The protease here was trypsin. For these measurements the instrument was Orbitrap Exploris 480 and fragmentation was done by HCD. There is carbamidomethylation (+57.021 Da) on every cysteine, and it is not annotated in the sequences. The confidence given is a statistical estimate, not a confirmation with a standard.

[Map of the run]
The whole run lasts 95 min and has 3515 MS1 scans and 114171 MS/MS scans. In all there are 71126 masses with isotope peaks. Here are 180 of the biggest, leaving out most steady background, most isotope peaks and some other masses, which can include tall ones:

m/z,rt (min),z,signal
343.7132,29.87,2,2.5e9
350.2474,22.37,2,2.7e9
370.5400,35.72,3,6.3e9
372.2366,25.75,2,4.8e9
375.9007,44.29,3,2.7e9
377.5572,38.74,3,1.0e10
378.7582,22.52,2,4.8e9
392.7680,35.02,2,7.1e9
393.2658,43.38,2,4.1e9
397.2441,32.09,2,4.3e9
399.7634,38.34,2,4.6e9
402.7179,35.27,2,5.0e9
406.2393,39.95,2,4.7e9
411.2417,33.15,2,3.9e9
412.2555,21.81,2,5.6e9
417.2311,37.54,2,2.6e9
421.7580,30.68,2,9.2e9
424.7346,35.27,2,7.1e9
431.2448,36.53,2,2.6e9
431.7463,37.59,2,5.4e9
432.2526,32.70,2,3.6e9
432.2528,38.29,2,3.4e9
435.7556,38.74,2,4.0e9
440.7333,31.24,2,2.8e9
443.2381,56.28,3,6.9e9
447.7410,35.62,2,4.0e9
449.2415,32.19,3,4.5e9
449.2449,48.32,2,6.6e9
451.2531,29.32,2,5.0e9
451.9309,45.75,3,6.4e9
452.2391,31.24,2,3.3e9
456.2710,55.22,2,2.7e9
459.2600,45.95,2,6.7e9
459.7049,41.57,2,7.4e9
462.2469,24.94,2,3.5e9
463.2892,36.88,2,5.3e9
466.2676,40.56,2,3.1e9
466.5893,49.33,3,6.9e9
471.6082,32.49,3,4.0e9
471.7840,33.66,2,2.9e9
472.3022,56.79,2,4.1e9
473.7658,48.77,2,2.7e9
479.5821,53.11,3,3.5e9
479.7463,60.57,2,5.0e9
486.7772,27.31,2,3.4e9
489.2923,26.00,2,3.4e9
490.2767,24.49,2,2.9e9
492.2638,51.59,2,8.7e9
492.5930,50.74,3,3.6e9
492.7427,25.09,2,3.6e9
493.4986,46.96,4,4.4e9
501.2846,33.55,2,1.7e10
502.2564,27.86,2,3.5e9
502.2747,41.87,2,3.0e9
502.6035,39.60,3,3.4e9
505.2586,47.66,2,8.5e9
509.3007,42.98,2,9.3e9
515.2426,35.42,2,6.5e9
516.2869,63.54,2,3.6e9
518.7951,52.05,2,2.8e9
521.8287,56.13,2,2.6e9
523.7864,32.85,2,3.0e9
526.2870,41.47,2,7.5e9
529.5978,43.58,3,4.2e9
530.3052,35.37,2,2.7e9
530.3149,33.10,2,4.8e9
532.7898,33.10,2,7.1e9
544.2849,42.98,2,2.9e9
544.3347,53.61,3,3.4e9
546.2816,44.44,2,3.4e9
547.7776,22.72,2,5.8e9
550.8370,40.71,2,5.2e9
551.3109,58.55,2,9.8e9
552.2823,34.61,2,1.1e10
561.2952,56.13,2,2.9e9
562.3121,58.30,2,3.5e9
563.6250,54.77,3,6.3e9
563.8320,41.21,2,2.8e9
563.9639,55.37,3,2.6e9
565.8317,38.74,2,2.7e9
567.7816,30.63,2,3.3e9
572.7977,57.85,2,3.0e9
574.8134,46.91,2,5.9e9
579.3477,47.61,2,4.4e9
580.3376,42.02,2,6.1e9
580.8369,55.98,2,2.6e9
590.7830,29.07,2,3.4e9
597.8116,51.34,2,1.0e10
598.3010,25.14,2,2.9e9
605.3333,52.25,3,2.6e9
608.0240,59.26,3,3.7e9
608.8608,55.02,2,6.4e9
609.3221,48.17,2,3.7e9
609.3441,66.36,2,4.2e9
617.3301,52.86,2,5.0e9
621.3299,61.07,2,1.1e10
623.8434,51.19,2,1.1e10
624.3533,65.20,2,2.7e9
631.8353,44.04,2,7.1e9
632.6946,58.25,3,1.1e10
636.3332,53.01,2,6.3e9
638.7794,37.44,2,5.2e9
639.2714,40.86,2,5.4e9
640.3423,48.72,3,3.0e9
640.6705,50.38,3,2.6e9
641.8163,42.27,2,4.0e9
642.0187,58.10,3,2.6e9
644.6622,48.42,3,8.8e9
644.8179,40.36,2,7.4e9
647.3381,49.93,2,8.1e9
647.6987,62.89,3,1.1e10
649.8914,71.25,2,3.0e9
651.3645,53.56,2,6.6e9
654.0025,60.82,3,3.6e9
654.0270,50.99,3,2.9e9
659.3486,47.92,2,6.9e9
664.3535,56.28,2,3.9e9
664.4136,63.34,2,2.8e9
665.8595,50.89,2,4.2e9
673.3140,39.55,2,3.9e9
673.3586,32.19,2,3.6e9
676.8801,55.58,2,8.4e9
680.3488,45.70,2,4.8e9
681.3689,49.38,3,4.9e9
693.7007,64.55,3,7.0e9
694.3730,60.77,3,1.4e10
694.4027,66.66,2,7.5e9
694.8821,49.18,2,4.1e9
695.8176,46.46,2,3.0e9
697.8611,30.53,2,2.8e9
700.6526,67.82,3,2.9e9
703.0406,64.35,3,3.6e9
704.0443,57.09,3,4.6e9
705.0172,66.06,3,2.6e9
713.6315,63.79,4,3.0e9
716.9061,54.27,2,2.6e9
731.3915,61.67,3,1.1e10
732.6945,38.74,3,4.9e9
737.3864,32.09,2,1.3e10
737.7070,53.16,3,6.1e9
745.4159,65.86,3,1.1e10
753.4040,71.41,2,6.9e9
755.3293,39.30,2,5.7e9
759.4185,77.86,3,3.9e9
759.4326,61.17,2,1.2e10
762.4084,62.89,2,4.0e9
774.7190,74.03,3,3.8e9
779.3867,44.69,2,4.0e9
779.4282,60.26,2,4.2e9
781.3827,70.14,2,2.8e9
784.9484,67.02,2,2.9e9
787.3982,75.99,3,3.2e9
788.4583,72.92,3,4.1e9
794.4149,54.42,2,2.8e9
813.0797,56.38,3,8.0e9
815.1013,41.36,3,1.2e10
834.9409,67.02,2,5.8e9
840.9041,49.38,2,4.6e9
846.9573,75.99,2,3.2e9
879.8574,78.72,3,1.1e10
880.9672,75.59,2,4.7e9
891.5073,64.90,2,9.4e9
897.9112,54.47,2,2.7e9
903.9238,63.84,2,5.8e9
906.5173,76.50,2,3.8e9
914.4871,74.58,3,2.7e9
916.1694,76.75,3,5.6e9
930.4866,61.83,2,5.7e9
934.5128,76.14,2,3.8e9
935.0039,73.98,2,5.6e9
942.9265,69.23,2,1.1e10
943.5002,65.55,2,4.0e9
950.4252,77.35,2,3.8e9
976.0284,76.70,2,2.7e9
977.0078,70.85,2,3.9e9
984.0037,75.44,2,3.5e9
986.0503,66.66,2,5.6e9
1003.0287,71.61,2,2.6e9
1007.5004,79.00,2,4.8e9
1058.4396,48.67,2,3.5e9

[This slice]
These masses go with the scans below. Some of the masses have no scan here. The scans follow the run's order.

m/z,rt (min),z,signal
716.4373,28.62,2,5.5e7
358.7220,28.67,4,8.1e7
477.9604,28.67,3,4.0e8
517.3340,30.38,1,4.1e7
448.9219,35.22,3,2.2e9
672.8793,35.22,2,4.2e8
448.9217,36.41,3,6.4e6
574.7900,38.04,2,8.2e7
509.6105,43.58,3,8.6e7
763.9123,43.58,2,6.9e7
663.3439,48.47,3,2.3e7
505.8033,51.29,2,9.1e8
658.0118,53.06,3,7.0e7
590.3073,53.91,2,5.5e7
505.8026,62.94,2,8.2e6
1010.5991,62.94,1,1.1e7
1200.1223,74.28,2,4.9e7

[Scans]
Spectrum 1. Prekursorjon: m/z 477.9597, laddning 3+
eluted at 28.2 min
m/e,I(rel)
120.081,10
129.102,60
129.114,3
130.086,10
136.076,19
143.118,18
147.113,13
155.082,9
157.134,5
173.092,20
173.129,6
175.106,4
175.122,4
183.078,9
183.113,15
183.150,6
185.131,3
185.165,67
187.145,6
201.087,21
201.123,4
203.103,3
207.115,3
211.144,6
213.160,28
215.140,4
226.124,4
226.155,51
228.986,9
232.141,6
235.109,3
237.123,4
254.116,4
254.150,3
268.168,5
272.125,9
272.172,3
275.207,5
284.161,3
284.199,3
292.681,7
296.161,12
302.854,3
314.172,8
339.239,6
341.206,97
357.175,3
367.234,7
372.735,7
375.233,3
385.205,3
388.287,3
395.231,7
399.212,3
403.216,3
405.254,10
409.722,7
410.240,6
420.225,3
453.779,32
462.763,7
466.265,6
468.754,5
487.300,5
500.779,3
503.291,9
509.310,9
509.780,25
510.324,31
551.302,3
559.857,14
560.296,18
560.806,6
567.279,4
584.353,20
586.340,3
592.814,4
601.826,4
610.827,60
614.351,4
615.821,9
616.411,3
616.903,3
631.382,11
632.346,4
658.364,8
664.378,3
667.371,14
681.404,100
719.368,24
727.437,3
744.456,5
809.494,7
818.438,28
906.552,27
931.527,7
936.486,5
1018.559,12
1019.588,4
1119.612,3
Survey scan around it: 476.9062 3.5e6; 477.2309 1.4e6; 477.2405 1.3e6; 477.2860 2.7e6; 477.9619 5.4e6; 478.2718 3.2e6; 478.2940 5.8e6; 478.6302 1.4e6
Labelled peaks:
* 129.114 = imm. R
* 173.092 = a2
* 175.122 = y1
* 183.078 = b2-H2O
* 201.087 = b2
* 272.172 = y2
* 284.199 = int AIV
* 292.681 = y5^2
* 296.161 = b3-H2O
* 314.172 = b3
* 339.239 = int LPK
* 341.206 = y6^2
* 367.234 = b7-H2O^2
* 395.231 = b4-H2O
* 405.254 = y7^2
* 410.240 = int KPPS
* 453.779 = y8^2
* 487.300 = y4
* 510.324 = y9^2
* 559.857 = y10^2
* 584.353 = y5
* 664.378 = y6-NH3
* 681.404 = y6
* 809.494 = y7
* 906.552 = y8
Top hit: EAIVLPKPPSKPR [99%]

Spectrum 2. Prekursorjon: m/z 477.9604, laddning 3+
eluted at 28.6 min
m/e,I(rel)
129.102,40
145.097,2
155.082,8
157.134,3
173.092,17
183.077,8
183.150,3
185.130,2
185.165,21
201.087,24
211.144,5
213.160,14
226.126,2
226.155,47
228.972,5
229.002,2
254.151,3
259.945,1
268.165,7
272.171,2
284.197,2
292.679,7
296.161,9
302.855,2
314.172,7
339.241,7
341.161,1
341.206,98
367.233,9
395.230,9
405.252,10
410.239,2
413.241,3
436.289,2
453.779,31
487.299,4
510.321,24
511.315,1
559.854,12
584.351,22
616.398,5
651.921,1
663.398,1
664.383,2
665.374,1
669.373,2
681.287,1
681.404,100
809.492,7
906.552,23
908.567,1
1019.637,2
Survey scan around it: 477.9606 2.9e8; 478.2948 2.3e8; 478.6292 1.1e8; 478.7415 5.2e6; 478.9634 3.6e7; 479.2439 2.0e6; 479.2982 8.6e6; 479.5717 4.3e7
The same precursor as scan 1 and at about the same time. Shared peaks include that scan's y6, y6^2, y7, y7^2, y8, y8^2, y9^2 and y10^2.
Labelled peaks:
* 157.134 = int AI-CO
* 173.092 = a2
* 183.077 = b2-H2O
* 183.150 = int LP-CO
* 185.130 = int AI
* 185.165 = int IV-CO
* 201.087 = b2
* 211.144 = int LP
* 213.160 = int IV
* 226.155 = int PK
* 272.171 = y2
* 284.197 = int AIV
* 292.679 = y5^2
* 296.161 = b3-H2O
* 314.172 = b3
* 339.241 = int LPK
* 341.206 = y6^2
* 367.233 = b7-H2O^2
* 395.230 = b4-H2O
* 405.252 = y7^2
* 410.239 = int KPPS
* 413.241 = b4
* 436.289 = int LPKP
* 453.779 = y8^2
* 487.299 = y4
* 510.321 = y9^2
* 559.854 = y10^2
* 584.351 = y5
* 616.398 = y11^2
* 651.921 = y12^2
* 663.398 = y6-H2O
* 664.383 = y6-NH3
* 681.404 = y6
* 809.492 = y7
* 906.552 = y8
* 1019.637 = y9
Top hit: EAIVLPKPPSKPR [99%]

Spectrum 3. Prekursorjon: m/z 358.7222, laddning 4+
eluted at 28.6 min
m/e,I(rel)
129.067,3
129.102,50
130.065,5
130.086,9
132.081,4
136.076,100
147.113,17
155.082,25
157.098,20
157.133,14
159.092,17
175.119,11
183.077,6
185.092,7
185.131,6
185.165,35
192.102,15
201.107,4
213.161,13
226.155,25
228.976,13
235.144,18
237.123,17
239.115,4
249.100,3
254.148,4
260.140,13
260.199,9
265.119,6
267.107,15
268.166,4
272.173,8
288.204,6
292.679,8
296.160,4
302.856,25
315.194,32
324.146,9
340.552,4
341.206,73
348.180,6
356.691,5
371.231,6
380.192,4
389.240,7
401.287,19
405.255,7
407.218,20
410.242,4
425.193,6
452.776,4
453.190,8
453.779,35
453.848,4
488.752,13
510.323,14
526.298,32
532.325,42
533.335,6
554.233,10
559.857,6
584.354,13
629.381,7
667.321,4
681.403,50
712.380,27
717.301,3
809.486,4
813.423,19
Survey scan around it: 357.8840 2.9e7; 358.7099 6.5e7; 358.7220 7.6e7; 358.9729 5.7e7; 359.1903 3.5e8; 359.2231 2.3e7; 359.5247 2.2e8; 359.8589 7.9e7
The same neutral mass as scan 2, at another charge and at about the same time. Shared peaks include that scan's y5, y5^2, y6, y6^2, y7^2, y8^2, y9^2 and y10^2.
Labelled peaks:
* 175.119 = y1
* 183.077 = b2-H2O
* 235.144 = y4-H2O^2
* 272.173 = y2
* 292.679 = y5^2
* 296.160 = b3-H2O
* 302.856 = y8^3
* 340.552 = y9^3
* 341.206 = y6^2
* 405.255 = y7^2
* 410.242 = int KPPS
* 453.779 = y8^2
* 510.323 = y9^2
* 559.857 = y10^2
* 584.354 = y5
* 629.381 = b12^2
* 681.403 = y6
Top hit: EAIVLPKPPSKPR [99%]
Looks chimeric with: VYTWHELK, charge 3, m/z 359.19; its peaks: y1 147.113, y2 260.199, y3 389.240, y4 526.298, y5 712.380, y6 813.423

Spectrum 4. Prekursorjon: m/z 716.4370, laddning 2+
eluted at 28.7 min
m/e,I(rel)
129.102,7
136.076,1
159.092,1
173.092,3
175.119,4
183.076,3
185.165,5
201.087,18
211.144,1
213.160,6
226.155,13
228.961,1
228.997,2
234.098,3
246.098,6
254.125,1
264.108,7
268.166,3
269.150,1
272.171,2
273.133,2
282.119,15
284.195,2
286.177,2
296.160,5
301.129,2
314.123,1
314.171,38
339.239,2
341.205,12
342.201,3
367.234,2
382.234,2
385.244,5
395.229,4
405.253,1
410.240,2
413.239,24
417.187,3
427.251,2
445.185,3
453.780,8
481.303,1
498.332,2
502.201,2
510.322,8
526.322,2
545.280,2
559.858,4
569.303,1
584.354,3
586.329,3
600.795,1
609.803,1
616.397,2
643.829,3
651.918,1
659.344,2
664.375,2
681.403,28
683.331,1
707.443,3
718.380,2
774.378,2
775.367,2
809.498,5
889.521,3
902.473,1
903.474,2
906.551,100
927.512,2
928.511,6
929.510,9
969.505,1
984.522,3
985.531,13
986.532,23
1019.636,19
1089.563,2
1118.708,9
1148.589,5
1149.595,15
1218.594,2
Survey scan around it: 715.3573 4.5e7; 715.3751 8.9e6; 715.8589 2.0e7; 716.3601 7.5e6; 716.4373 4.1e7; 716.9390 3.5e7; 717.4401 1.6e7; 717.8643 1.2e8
The same neutral mass as scan 2, in a different charge state and at about the same time. Recurring here: scan 2's y7^2, y8, y8^2, y9, y9^2, y10^2, y11^2 and y12^2.
Labelled peaks:
* 173.092 = a2
* 175.119 = y1
* 183.076 = b2-H2O
* 185.165 = int IV-CO
* 201.087 = b2
* 211.144 = int LP
* 213.160 = int IV
* 226.155 = int PK
* 272.171 = y2
* 284.195 = int AIV
* 286.177 = a3
* 296.160 = b3-H2O
* 314.171 = b3
* 339.239 = int LPK
* 341.205 = y6^2
* 367.234 = b7-H2O^2
* 385.244 = a4
* 395.229 = b4-H2O
* 405.253 = y7^2
* 410.240 = int KPPS
* 413.239 = b4
* 453.780 = y8^2
* 498.332 = a5
* 510.322 = y9^2
* 526.322 = b5
* 559.858 = y10^2
* 584.354 = y5
* 616.397 = y11^2
* 651.918 = y12^2
* 664.375 = y6-NH3
* 681.403 = y6
* 809.498 = y7
* 889.521 = y8-NH3
* 906.551 = y8
* 1019.636 = y9
* 1118.708 = y10
Top hit: EAIVLPKPPSKPR [99%]
Looks chimeric with: GSHYGPIMPVSQR, charge 2, m/z 714.86; its peaks: b3 282.119, b4 445.185, b5 502.201, y5 586.329, y8 927.512, y9 984.522

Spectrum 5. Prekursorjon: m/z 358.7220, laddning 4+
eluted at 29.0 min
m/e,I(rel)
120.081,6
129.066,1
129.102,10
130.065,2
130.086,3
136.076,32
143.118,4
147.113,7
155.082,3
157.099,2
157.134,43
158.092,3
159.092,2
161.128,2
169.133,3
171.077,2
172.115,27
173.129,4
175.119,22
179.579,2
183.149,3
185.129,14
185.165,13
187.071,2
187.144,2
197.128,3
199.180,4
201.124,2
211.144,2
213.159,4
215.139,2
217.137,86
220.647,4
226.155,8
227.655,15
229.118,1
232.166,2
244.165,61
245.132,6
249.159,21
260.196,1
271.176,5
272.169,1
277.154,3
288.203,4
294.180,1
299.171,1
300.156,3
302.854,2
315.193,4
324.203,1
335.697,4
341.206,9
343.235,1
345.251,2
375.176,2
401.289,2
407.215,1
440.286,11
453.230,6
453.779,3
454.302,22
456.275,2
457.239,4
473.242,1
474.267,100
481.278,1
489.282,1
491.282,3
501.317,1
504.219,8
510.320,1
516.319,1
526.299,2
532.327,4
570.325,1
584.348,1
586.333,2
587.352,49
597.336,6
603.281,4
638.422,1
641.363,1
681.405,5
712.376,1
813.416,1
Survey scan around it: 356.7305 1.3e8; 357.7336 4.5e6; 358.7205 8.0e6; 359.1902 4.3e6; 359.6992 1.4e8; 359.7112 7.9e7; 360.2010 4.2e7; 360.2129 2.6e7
The same neutral mass as scan 2, at another charge and at about the same time. Recurring here: scan 2's y2, y5, y6, y6^2, y8^2 and y9^2.
Labelled peaks:
* 158.092 = y1-NH3
* 175.119 = y1
* 272.169 = y2
* 302.854 = y8^3
* 341.206 = y6^2
* 453.779 = y8^2
* 501.317 = y9-H2O^2
* 510.320 = y9^2
* 584.348 = y5
* 681.405 = y6
Top hit: EAIVLPKPPSKPR [90%]

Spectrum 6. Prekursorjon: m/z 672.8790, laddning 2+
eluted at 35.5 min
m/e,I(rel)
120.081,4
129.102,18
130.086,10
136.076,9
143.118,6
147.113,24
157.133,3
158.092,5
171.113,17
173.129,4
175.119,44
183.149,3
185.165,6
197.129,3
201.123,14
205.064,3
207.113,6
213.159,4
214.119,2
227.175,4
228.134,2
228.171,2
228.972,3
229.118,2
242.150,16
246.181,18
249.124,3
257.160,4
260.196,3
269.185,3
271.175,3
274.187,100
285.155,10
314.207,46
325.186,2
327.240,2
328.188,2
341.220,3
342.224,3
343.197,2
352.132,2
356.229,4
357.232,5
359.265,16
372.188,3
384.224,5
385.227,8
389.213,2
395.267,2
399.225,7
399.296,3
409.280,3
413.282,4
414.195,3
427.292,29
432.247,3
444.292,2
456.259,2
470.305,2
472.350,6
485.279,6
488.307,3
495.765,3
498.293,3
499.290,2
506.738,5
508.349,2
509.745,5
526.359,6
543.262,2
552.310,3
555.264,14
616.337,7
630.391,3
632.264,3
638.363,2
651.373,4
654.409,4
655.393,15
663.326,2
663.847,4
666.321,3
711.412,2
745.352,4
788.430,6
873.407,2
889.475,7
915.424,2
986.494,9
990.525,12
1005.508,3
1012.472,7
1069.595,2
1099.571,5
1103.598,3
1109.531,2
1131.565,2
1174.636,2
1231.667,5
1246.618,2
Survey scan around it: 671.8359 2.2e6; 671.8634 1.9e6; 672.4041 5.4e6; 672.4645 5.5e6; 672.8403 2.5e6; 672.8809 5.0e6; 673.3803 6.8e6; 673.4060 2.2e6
Labelled peaks:
* 129.102 = y1-H2O
* 130.086 = y1-NH3
* 136.076 = imm. Y
* 143.118 = a2
* 147.113 = y1
* 171.113 = b2
* 228.171 = y2-H2O
* 242.150 = b3
* 246.181 = y2
* 343.197 = int GALT
* 359.265 = y3
* 488.307 = y4
* 495.765 = y8^2
* 552.310 = y9^2
* 616.337 = y11^2
* 651.373 = y5
* 788.430 = y6
* 889.475 = y7
* 986.494 = b9
* 990.525 = y8
* 1099.571 = b10
* 1174.636 = y10
* 1231.667 = y11
Top hit: IGALTTHYEIVK [99%]

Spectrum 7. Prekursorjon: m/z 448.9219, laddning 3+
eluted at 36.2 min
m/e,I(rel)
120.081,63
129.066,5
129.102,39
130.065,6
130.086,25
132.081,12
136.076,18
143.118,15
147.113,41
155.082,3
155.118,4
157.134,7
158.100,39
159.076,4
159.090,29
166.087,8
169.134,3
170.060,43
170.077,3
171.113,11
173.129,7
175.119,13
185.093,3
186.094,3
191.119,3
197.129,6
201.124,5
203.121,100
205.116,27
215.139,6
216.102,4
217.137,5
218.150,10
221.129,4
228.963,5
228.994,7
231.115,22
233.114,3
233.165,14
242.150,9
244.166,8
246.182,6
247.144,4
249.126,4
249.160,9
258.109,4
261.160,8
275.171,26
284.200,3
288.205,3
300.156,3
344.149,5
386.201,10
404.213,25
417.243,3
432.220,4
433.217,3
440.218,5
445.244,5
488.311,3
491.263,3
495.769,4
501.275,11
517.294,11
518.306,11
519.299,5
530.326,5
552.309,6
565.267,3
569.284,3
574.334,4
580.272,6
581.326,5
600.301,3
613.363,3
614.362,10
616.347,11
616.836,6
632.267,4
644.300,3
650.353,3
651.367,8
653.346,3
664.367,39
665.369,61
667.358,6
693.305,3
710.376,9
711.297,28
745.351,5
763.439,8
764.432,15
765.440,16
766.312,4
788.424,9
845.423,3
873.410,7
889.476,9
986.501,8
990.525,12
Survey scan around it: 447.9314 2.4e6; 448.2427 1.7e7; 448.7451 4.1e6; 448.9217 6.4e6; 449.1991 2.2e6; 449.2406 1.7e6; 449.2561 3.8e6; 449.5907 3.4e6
Same neutral mass as scan 6, at another charge. Recurring here: scan 6's y4, y5, y6, y7, y8, y8^2, y9^2 and y11^2.
Labelled peaks:
* 129.102 = y1-H2O
* 130.086 = y1-NH3
* 136.076 = imm. Y
* 143.118 = a2
* 147.113 = y1
* 171.113 = b2
* 242.150 = b3
* 246.182 = y2
* 386.201 = y6-NH3^2
* 445.244 = y7^2
* 488.311 = y4
* 495.769 = y8^2
* 552.309 = y9^2
* 616.347 = y11^2
* 651.367 = y5
* 788.424 = y6
* 889.476 = y7
* 986.501 = b9
* 990.525 = y8
Top hit: IGALTTHYEIVK [99%]
Looks chimeric with: MVFIEGAK, charge 2, m/z 447.74; its peaks: y2 218.150, b2 231.115, y3 275.171, y4 404.213, y6 664.367, y7 763.439

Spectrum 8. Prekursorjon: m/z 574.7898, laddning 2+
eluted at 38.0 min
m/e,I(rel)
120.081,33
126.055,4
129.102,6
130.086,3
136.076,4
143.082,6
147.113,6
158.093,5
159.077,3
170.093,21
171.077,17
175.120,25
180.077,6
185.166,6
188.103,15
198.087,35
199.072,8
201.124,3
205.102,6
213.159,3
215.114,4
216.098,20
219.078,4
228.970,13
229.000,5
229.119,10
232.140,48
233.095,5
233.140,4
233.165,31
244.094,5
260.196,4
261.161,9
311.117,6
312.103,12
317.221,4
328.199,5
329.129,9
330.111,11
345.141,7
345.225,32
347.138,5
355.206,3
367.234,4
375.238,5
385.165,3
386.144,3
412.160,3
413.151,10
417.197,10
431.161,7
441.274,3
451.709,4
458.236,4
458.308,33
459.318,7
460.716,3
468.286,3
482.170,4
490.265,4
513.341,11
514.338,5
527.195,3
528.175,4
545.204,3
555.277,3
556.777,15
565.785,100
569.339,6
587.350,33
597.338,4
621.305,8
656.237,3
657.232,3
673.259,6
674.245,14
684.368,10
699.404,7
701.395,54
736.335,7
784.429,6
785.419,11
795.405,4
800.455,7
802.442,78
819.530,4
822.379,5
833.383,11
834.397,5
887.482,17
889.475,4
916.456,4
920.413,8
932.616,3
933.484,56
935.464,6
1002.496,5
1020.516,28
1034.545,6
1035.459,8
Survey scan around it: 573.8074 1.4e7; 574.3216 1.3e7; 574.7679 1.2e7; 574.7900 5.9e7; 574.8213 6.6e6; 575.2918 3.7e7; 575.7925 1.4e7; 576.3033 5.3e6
Labelled peaks:
* 158.093 = y1-NH3
* 175.120 = y1
* 188.103 = a2
* 198.087 = b2-H2O
* 199.072 = b2-NH3
* 205.102 = int MT-CO
* 215.114 = y2-NH3
* 216.098 = b2
* 219.078 = int SM
* 232.140 = y2
* 233.095 = int MT
* 244.094 = int NE
* 328.199 = y3-NH3
* 329.129 = b3-H2O
* 330.111 = b3-NH3
* 345.141 = int TNE
* 345.225 = y3
* 347.138 = b3
* 431.161 = b4-NH3
* 458.236 = y8-H2O^2
* 458.308 = y4
* 545.204 = b5-NH3
* 565.785 = prec-H2O^2
* 569.339 = y5-H2O
* 587.350 = y5
* 673.259 = b6-H2O
* 674.245 = b6-NH3
* 684.368 = y6-NH3
* 701.395 = y6
* 784.429 = y7-H2O
* 785.419 = y7-NH3
* 802.442 = y7
* 916.456 = y8-NH3
* 933.484 = y8
* 1002.496 = y9-H2O
* 1020.516 = y9
Top hit: QSMTNELLGR [99%]

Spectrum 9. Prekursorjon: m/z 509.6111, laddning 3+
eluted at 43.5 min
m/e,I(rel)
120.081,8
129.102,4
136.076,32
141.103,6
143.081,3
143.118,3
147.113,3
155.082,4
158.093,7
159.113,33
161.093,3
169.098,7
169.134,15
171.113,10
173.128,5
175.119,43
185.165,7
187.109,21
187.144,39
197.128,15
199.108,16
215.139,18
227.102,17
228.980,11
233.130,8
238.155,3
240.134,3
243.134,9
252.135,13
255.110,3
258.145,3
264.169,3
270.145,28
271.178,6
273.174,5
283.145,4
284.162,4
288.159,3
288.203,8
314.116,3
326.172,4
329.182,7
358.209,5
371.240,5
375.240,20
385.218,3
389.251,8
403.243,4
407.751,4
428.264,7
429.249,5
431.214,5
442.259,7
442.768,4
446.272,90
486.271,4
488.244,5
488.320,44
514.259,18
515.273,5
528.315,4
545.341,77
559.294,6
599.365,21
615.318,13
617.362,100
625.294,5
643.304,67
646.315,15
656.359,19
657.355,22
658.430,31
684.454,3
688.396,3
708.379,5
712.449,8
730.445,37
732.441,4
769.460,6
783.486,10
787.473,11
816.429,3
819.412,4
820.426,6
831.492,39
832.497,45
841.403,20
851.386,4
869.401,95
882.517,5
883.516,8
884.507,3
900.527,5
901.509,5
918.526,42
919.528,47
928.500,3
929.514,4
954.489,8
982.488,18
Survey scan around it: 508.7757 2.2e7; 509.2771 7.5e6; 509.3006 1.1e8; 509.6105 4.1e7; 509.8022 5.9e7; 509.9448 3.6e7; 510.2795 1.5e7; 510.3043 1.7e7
Labelled peaks:
* 158.093 = y1-NH3
* 175.119 = y1
* 240.134 = int VGT-H2O
* 255.110 = b2-NH3
* 258.145 = int VGT
* 264.169 = y5-H2O^2
* 271.178 = y2-NH3
* 273.174 = y5^2
* 288.203 = y2
* 371.240 = y3-H2O
* 385.218 = b3
* 389.251 = y3
* 428.264 = y4-H2O
* 429.249 = y4-NH3
* 442.768 = y8^2
* 446.272 = y4
* 486.271 = a4
* 514.259 = b4
* 528.315 = y5-NH3
* 545.341 = y5
* 625.294 = b5-H2O
* 643.304 = b5
* 658.430 = y6
* 769.460 = y7-H2O
* 787.473 = y7
* 841.403 = a7
* 851.386 = b7-H2O
* 869.401 = b7
* 954.489 = a8
* 982.488 = b8
Top hit: DRLEEPEIVGTIR [99%]

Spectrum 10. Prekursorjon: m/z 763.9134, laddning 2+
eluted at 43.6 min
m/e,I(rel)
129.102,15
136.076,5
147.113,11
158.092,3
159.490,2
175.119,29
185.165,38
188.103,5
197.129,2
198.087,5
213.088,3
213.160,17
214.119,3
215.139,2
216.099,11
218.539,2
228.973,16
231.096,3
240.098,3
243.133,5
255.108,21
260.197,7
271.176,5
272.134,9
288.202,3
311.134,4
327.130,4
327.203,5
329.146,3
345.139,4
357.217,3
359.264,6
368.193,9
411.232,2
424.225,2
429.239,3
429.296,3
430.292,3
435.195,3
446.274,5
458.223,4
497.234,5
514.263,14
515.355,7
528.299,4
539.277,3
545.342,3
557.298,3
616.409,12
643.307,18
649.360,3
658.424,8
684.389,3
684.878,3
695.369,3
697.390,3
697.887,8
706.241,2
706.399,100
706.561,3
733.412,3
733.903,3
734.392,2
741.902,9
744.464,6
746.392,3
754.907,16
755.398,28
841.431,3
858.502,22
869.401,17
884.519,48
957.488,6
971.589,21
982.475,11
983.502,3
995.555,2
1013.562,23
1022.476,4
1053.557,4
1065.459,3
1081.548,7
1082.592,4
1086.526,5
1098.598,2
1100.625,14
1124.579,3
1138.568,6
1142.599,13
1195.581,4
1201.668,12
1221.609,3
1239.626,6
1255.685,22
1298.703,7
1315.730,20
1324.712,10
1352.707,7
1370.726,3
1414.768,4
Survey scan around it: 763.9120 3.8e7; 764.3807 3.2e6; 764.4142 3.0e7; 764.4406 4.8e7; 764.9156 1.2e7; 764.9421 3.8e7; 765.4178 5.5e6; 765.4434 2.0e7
The same neutral mass as scan 9, at another charge and at about the same time. Recurring here: scan 9's b5, b7, b8, y1, y2, y4, y5 and y6.
Labelled peaks:
* 158.092 = y1-NH3
* 175.119 = y1
* 185.165 = int IV-CO
* 197.129 = int TI-H2O
* 213.160 = int IV
* 215.139 = int TI
* 243.133 = int LE
* 255.108 = b2-NH3
* 271.176 = y2-NH3
* 272.134 = b2
* 288.202 = y2
* 357.217 = a3
* 368.193 = b3-NH3
* 429.239 = y4-NH3
* 435.195 = b7^2
* 446.274 = y4
* 497.234 = b4-NH3
* 514.263 = b4
* 545.342 = y5
* 643.307 = b5
* 658.424 = y6
* 697.390 = y12-H2O^2
* 697.887 = y12-NH3^2
* 706.399 = y12^2
* 754.907 = prec-H2O^2
* 755.398 = prec-NH3^2
* 869.401 = b7
* 884.519 = y8
* 982.475 = b8
* 995.555 = y9-H2O
* 1013.562 = y9
* 1053.557 = a9
* 1081.548 = b9
* 1124.579 = y10-H2O
* 1138.568 = b10
* 1142.599 = y10
* 1221.609 = b11-H2O
* 1239.626 = b11
* 1255.685 = y11
* 1324.712 = a12
* 1352.707 = b12
Top hit: DRLEEPEIVGTIR [99%]

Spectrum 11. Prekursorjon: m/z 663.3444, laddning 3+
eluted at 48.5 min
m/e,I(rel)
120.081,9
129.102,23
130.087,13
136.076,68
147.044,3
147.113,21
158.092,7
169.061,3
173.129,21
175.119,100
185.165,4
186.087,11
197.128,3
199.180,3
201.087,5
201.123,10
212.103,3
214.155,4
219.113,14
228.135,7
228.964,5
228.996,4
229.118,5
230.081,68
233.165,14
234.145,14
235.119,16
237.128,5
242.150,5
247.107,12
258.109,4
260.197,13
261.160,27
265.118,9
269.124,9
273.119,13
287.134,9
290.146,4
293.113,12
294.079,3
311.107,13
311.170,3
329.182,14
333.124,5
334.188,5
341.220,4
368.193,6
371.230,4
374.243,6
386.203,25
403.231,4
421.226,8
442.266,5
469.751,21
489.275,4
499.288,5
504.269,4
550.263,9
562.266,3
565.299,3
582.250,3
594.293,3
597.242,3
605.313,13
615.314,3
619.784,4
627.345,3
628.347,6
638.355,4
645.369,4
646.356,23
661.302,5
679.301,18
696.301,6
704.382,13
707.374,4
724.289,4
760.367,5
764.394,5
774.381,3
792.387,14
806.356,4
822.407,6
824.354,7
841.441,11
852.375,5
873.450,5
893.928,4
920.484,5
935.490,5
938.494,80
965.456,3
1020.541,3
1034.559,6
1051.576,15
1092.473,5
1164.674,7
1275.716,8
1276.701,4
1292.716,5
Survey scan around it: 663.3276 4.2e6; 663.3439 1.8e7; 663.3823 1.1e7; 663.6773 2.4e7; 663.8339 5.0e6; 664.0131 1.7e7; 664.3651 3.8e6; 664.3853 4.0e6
Labelled peaks:
* 129.102 = y1-H2O
* 130.087 = y1-NH3
* 136.076 = imm. Y
* 147.113 = y1
* 247.107 = b2-CH4SO
* 260.197 = y2
* 269.124 = int GQT-H2O
* 287.134 = int GQT
* 311.107 = b2
* 311.170 = int QTV-H2O
* 329.182 = int QTV
* 333.124 = int M[+15.9949]GQ
* 334.188 = int PHV
* 341.220 = int VQI
* 371.230 = y3-H2O
* 386.203 = int GQTV
* 421.226 = y7^2
* 442.266 = int TVQI
* 469.751 = y8^2
* 504.269 = y4
* 550.263 = int PHVTD
* 597.242 = b5
* 605.313 = y5
* 638.355 = y11-NH3^2
* 679.301 = int PHVTDE
* 696.301 = b6
* 704.382 = y6
* 760.367 = b7-CH4SO
* 806.356 = b7-H2O
* 824.354 = b7
* 841.441 = y7
* 873.450 = b8-CH4SO
* 920.484 = y8-H2O
* 938.494 = y8
* 1034.559 = y9-NH3
* 1051.576 = y9
* 1164.674 = y10
* 1292.716 = y11
Top hit: YM[+15.9949]GQTVQIIPHVTDEIK [99%]

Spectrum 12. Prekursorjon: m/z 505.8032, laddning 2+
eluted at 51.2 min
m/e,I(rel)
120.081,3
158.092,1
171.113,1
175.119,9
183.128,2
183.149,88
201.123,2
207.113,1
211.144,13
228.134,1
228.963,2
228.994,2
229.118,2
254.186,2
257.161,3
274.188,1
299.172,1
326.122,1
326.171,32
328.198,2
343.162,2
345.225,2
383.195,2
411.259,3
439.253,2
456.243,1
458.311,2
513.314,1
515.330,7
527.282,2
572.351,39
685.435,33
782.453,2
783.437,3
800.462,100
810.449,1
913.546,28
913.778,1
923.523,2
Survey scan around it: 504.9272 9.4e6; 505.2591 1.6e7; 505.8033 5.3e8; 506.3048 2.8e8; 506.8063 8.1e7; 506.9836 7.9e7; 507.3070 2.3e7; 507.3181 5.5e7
Labelled peaks:
* 158.092 = y1-NH3
* 171.113 = int LG
* 175.119 = y1
* 183.149 = a2
* 201.123 = int ID-CO
* 211.144 = b2
* 228.134 = int LGG
* 229.118 = int ID
* 257.161 = y2-NH3
* 274.188 = y2
* 299.172 = int GGLA
* 326.171 = b3
* 328.198 = y3-NH3
* 343.162 = int DLGG
* 345.225 = y3
* 411.259 = a4
* 439.253 = b4
* 458.311 = y4
* 515.330 = y5
* 572.351 = y6
* 685.435 = y7
* 782.453 = y8-H2O
* 783.437 = y8-NH3
* 800.462 = y8
* 913.546 = y9
Top hit: PIDLGGLAVR [99%]

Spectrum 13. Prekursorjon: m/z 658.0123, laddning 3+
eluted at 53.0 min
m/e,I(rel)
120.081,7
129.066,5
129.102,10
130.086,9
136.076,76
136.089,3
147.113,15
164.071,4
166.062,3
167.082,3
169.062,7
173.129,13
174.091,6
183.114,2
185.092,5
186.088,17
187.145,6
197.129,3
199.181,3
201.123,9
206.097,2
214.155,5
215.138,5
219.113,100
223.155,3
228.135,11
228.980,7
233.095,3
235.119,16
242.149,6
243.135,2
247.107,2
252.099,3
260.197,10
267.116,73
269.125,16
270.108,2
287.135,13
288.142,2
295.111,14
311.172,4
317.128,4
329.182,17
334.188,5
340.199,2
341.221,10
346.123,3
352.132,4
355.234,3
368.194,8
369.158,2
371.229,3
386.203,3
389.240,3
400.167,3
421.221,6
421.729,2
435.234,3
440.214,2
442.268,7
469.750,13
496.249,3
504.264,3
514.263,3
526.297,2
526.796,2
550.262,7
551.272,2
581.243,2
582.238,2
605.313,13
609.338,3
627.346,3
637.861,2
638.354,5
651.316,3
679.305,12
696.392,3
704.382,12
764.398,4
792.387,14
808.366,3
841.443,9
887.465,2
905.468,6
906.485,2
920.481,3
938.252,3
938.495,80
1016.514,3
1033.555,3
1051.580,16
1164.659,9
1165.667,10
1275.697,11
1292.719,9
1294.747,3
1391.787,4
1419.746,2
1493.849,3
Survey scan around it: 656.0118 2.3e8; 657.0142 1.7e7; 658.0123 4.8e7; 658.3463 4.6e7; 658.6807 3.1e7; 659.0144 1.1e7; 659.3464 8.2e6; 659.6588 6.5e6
Against scan 11, the neutral mass is about 16.00 Da lighter. Shared peaks include that scan's y6, y7, y7^2, y8, y8^2, y9, y10 and y11. Moved by the same mass: scan 11's b2 to 295.111, b5 to 581.243, b7 to 808.366.
Labelled peaks:
* 129.102 = y1-H2O
* 130.086 = y1-NH3
* 136.076 = imm. Y
* 147.113 = y1
* 173.129 = int TV-CO
* 183.114 = int TV-H2O
* 186.088 = int GQ
* 201.123 = int TV
* 214.155 = int QI-CO
* 215.138 = int EI-CO
* 228.135 = int VQ
* 235.119 = int PH
* 242.149 = int QI
* 243.135 = int EI
* 260.197 = y2
* 267.116 = a2
* 269.125 = int GQT-H2O
* 287.135 = int GQT
* 295.111 = b2
* 311.172 = int QTV-H2O
* 317.128 = int MGQ
* 329.182 = int QTV
* 334.188 = int PHV
* 341.221 = int VQI
* 346.123 = int TDE
* 352.132 = b3
* 355.234 = int QII
* 371.229 = y3-H2O
* 386.203 = int GQTV
* 389.240 = y3
* 421.221 = y7^2
* 435.234 = int PHVT
* 442.268 = int TVQI
* 469.750 = y8^2
* 504.264 = y4
* 526.297 = y9^2
* 526.796 = y9^2 13C
* 550.262 = int PHVTD
* 581.243 = b5
* 605.313 = y5
* 637.861 = y11-H2O^2
* 638.354 = y11-NH3^2
* 679.305 = int PHVTDE
* 696.392 = y12^2
* 704.382 = y6
* 808.366 = b7
* 841.443 = y7
* 920.481 = y8-H2O
* 938.495 = y8
* 1016.514 = b9-H2O
* 1051.580 = y9
* 1164.659 = y10
* 1165.667 = y10 13C
* 1275.697 = y11-NH3
* 1292.719 = y11
* 1391.787 = y12
Top hit: YMGQTVQIIPHVTDEIK [99%]

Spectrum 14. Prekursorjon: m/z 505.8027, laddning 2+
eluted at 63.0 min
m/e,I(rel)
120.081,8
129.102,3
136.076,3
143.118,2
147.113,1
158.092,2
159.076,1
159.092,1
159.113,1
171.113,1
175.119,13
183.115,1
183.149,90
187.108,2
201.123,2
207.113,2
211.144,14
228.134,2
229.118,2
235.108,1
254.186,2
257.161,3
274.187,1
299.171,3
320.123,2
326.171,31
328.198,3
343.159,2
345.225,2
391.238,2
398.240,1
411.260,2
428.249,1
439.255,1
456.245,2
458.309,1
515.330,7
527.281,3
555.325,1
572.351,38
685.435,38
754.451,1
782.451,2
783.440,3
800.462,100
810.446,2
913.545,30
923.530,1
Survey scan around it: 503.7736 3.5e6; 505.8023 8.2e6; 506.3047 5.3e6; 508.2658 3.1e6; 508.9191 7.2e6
The same precursor as scan 12, but 12 min later. Recurring here: that scan's y2, y3, y4, y5, y6, y7, y8 and y9.
Labelled peaks:
* 143.118 = int LG-CO
* 158.092 = y1-NH3
* 171.113 = int LG
* 175.119 = y1
* 183.149 = a2
* 201.123 = int ID-CO
* 211.144 = b2
* 228.134 = int LGG
* 229.118 = int ID
* 257.161 = y2-NH3
* 274.187 = y2
* 299.171 = int GGLA
* 326.171 = b3
* 328.198 = y3-NH3
* 343.159 = int DLGG
* 345.225 = y3
* 411.260 = a4
* 439.255 = b4
* 458.309 = y4
* 515.330 = y5
* 555.325 = y6-NH3
* 572.351 = y6
* 685.435 = y7
* 782.451 = y8-H2O
* 783.440 = y8-NH3
* 800.462 = y8
* 913.545 = y9
Top hit: PIDLGGLAVR [99%]

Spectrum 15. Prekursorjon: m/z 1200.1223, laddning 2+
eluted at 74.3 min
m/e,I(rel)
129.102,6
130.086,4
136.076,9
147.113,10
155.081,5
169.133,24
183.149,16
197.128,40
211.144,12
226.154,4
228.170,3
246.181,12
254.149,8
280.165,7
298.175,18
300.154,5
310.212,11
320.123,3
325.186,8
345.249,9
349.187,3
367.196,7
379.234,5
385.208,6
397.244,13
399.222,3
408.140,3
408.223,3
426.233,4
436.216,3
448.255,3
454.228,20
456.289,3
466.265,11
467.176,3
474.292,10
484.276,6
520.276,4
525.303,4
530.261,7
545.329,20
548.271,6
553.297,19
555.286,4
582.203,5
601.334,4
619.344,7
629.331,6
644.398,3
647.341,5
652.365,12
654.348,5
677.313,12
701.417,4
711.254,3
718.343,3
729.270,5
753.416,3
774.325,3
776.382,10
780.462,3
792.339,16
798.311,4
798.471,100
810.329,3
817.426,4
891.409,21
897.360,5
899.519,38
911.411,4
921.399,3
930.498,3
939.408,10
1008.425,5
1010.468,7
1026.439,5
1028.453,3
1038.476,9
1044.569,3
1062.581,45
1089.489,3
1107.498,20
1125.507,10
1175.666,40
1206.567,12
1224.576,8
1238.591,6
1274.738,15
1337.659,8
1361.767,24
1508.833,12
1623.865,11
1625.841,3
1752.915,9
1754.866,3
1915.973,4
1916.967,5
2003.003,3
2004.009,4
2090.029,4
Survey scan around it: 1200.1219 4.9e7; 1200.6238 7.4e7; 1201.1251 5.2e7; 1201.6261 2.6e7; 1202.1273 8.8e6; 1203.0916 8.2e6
Labelled peaks: no assignments
Top hit: none found

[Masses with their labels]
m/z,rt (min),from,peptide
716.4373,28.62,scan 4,EAIVLPKPPSKPR
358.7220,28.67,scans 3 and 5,EAIVLPKPPSKPR
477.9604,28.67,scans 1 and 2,EAIVLPKPPSKPR
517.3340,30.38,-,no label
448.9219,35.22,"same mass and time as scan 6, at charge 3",IGALTTHYEIVK
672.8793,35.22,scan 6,IGALTTHYEIVK
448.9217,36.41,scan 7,IGALTTHYEIVK
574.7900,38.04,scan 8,QSMTNELLGR
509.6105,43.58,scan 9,DRLEEPEIVGTIR
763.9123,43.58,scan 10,DRLEEPEIVGTIR
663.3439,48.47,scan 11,YM[+15.9949]GQTVQIIPHVTDEIK
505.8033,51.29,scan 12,PIDLGGLAVR
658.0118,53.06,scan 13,YMGQTVQIIPHVTDEIK
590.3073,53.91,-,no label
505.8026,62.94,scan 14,PIDLGGLAVR
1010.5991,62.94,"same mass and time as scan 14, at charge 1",PIDLGGLAVR
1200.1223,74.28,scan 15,no label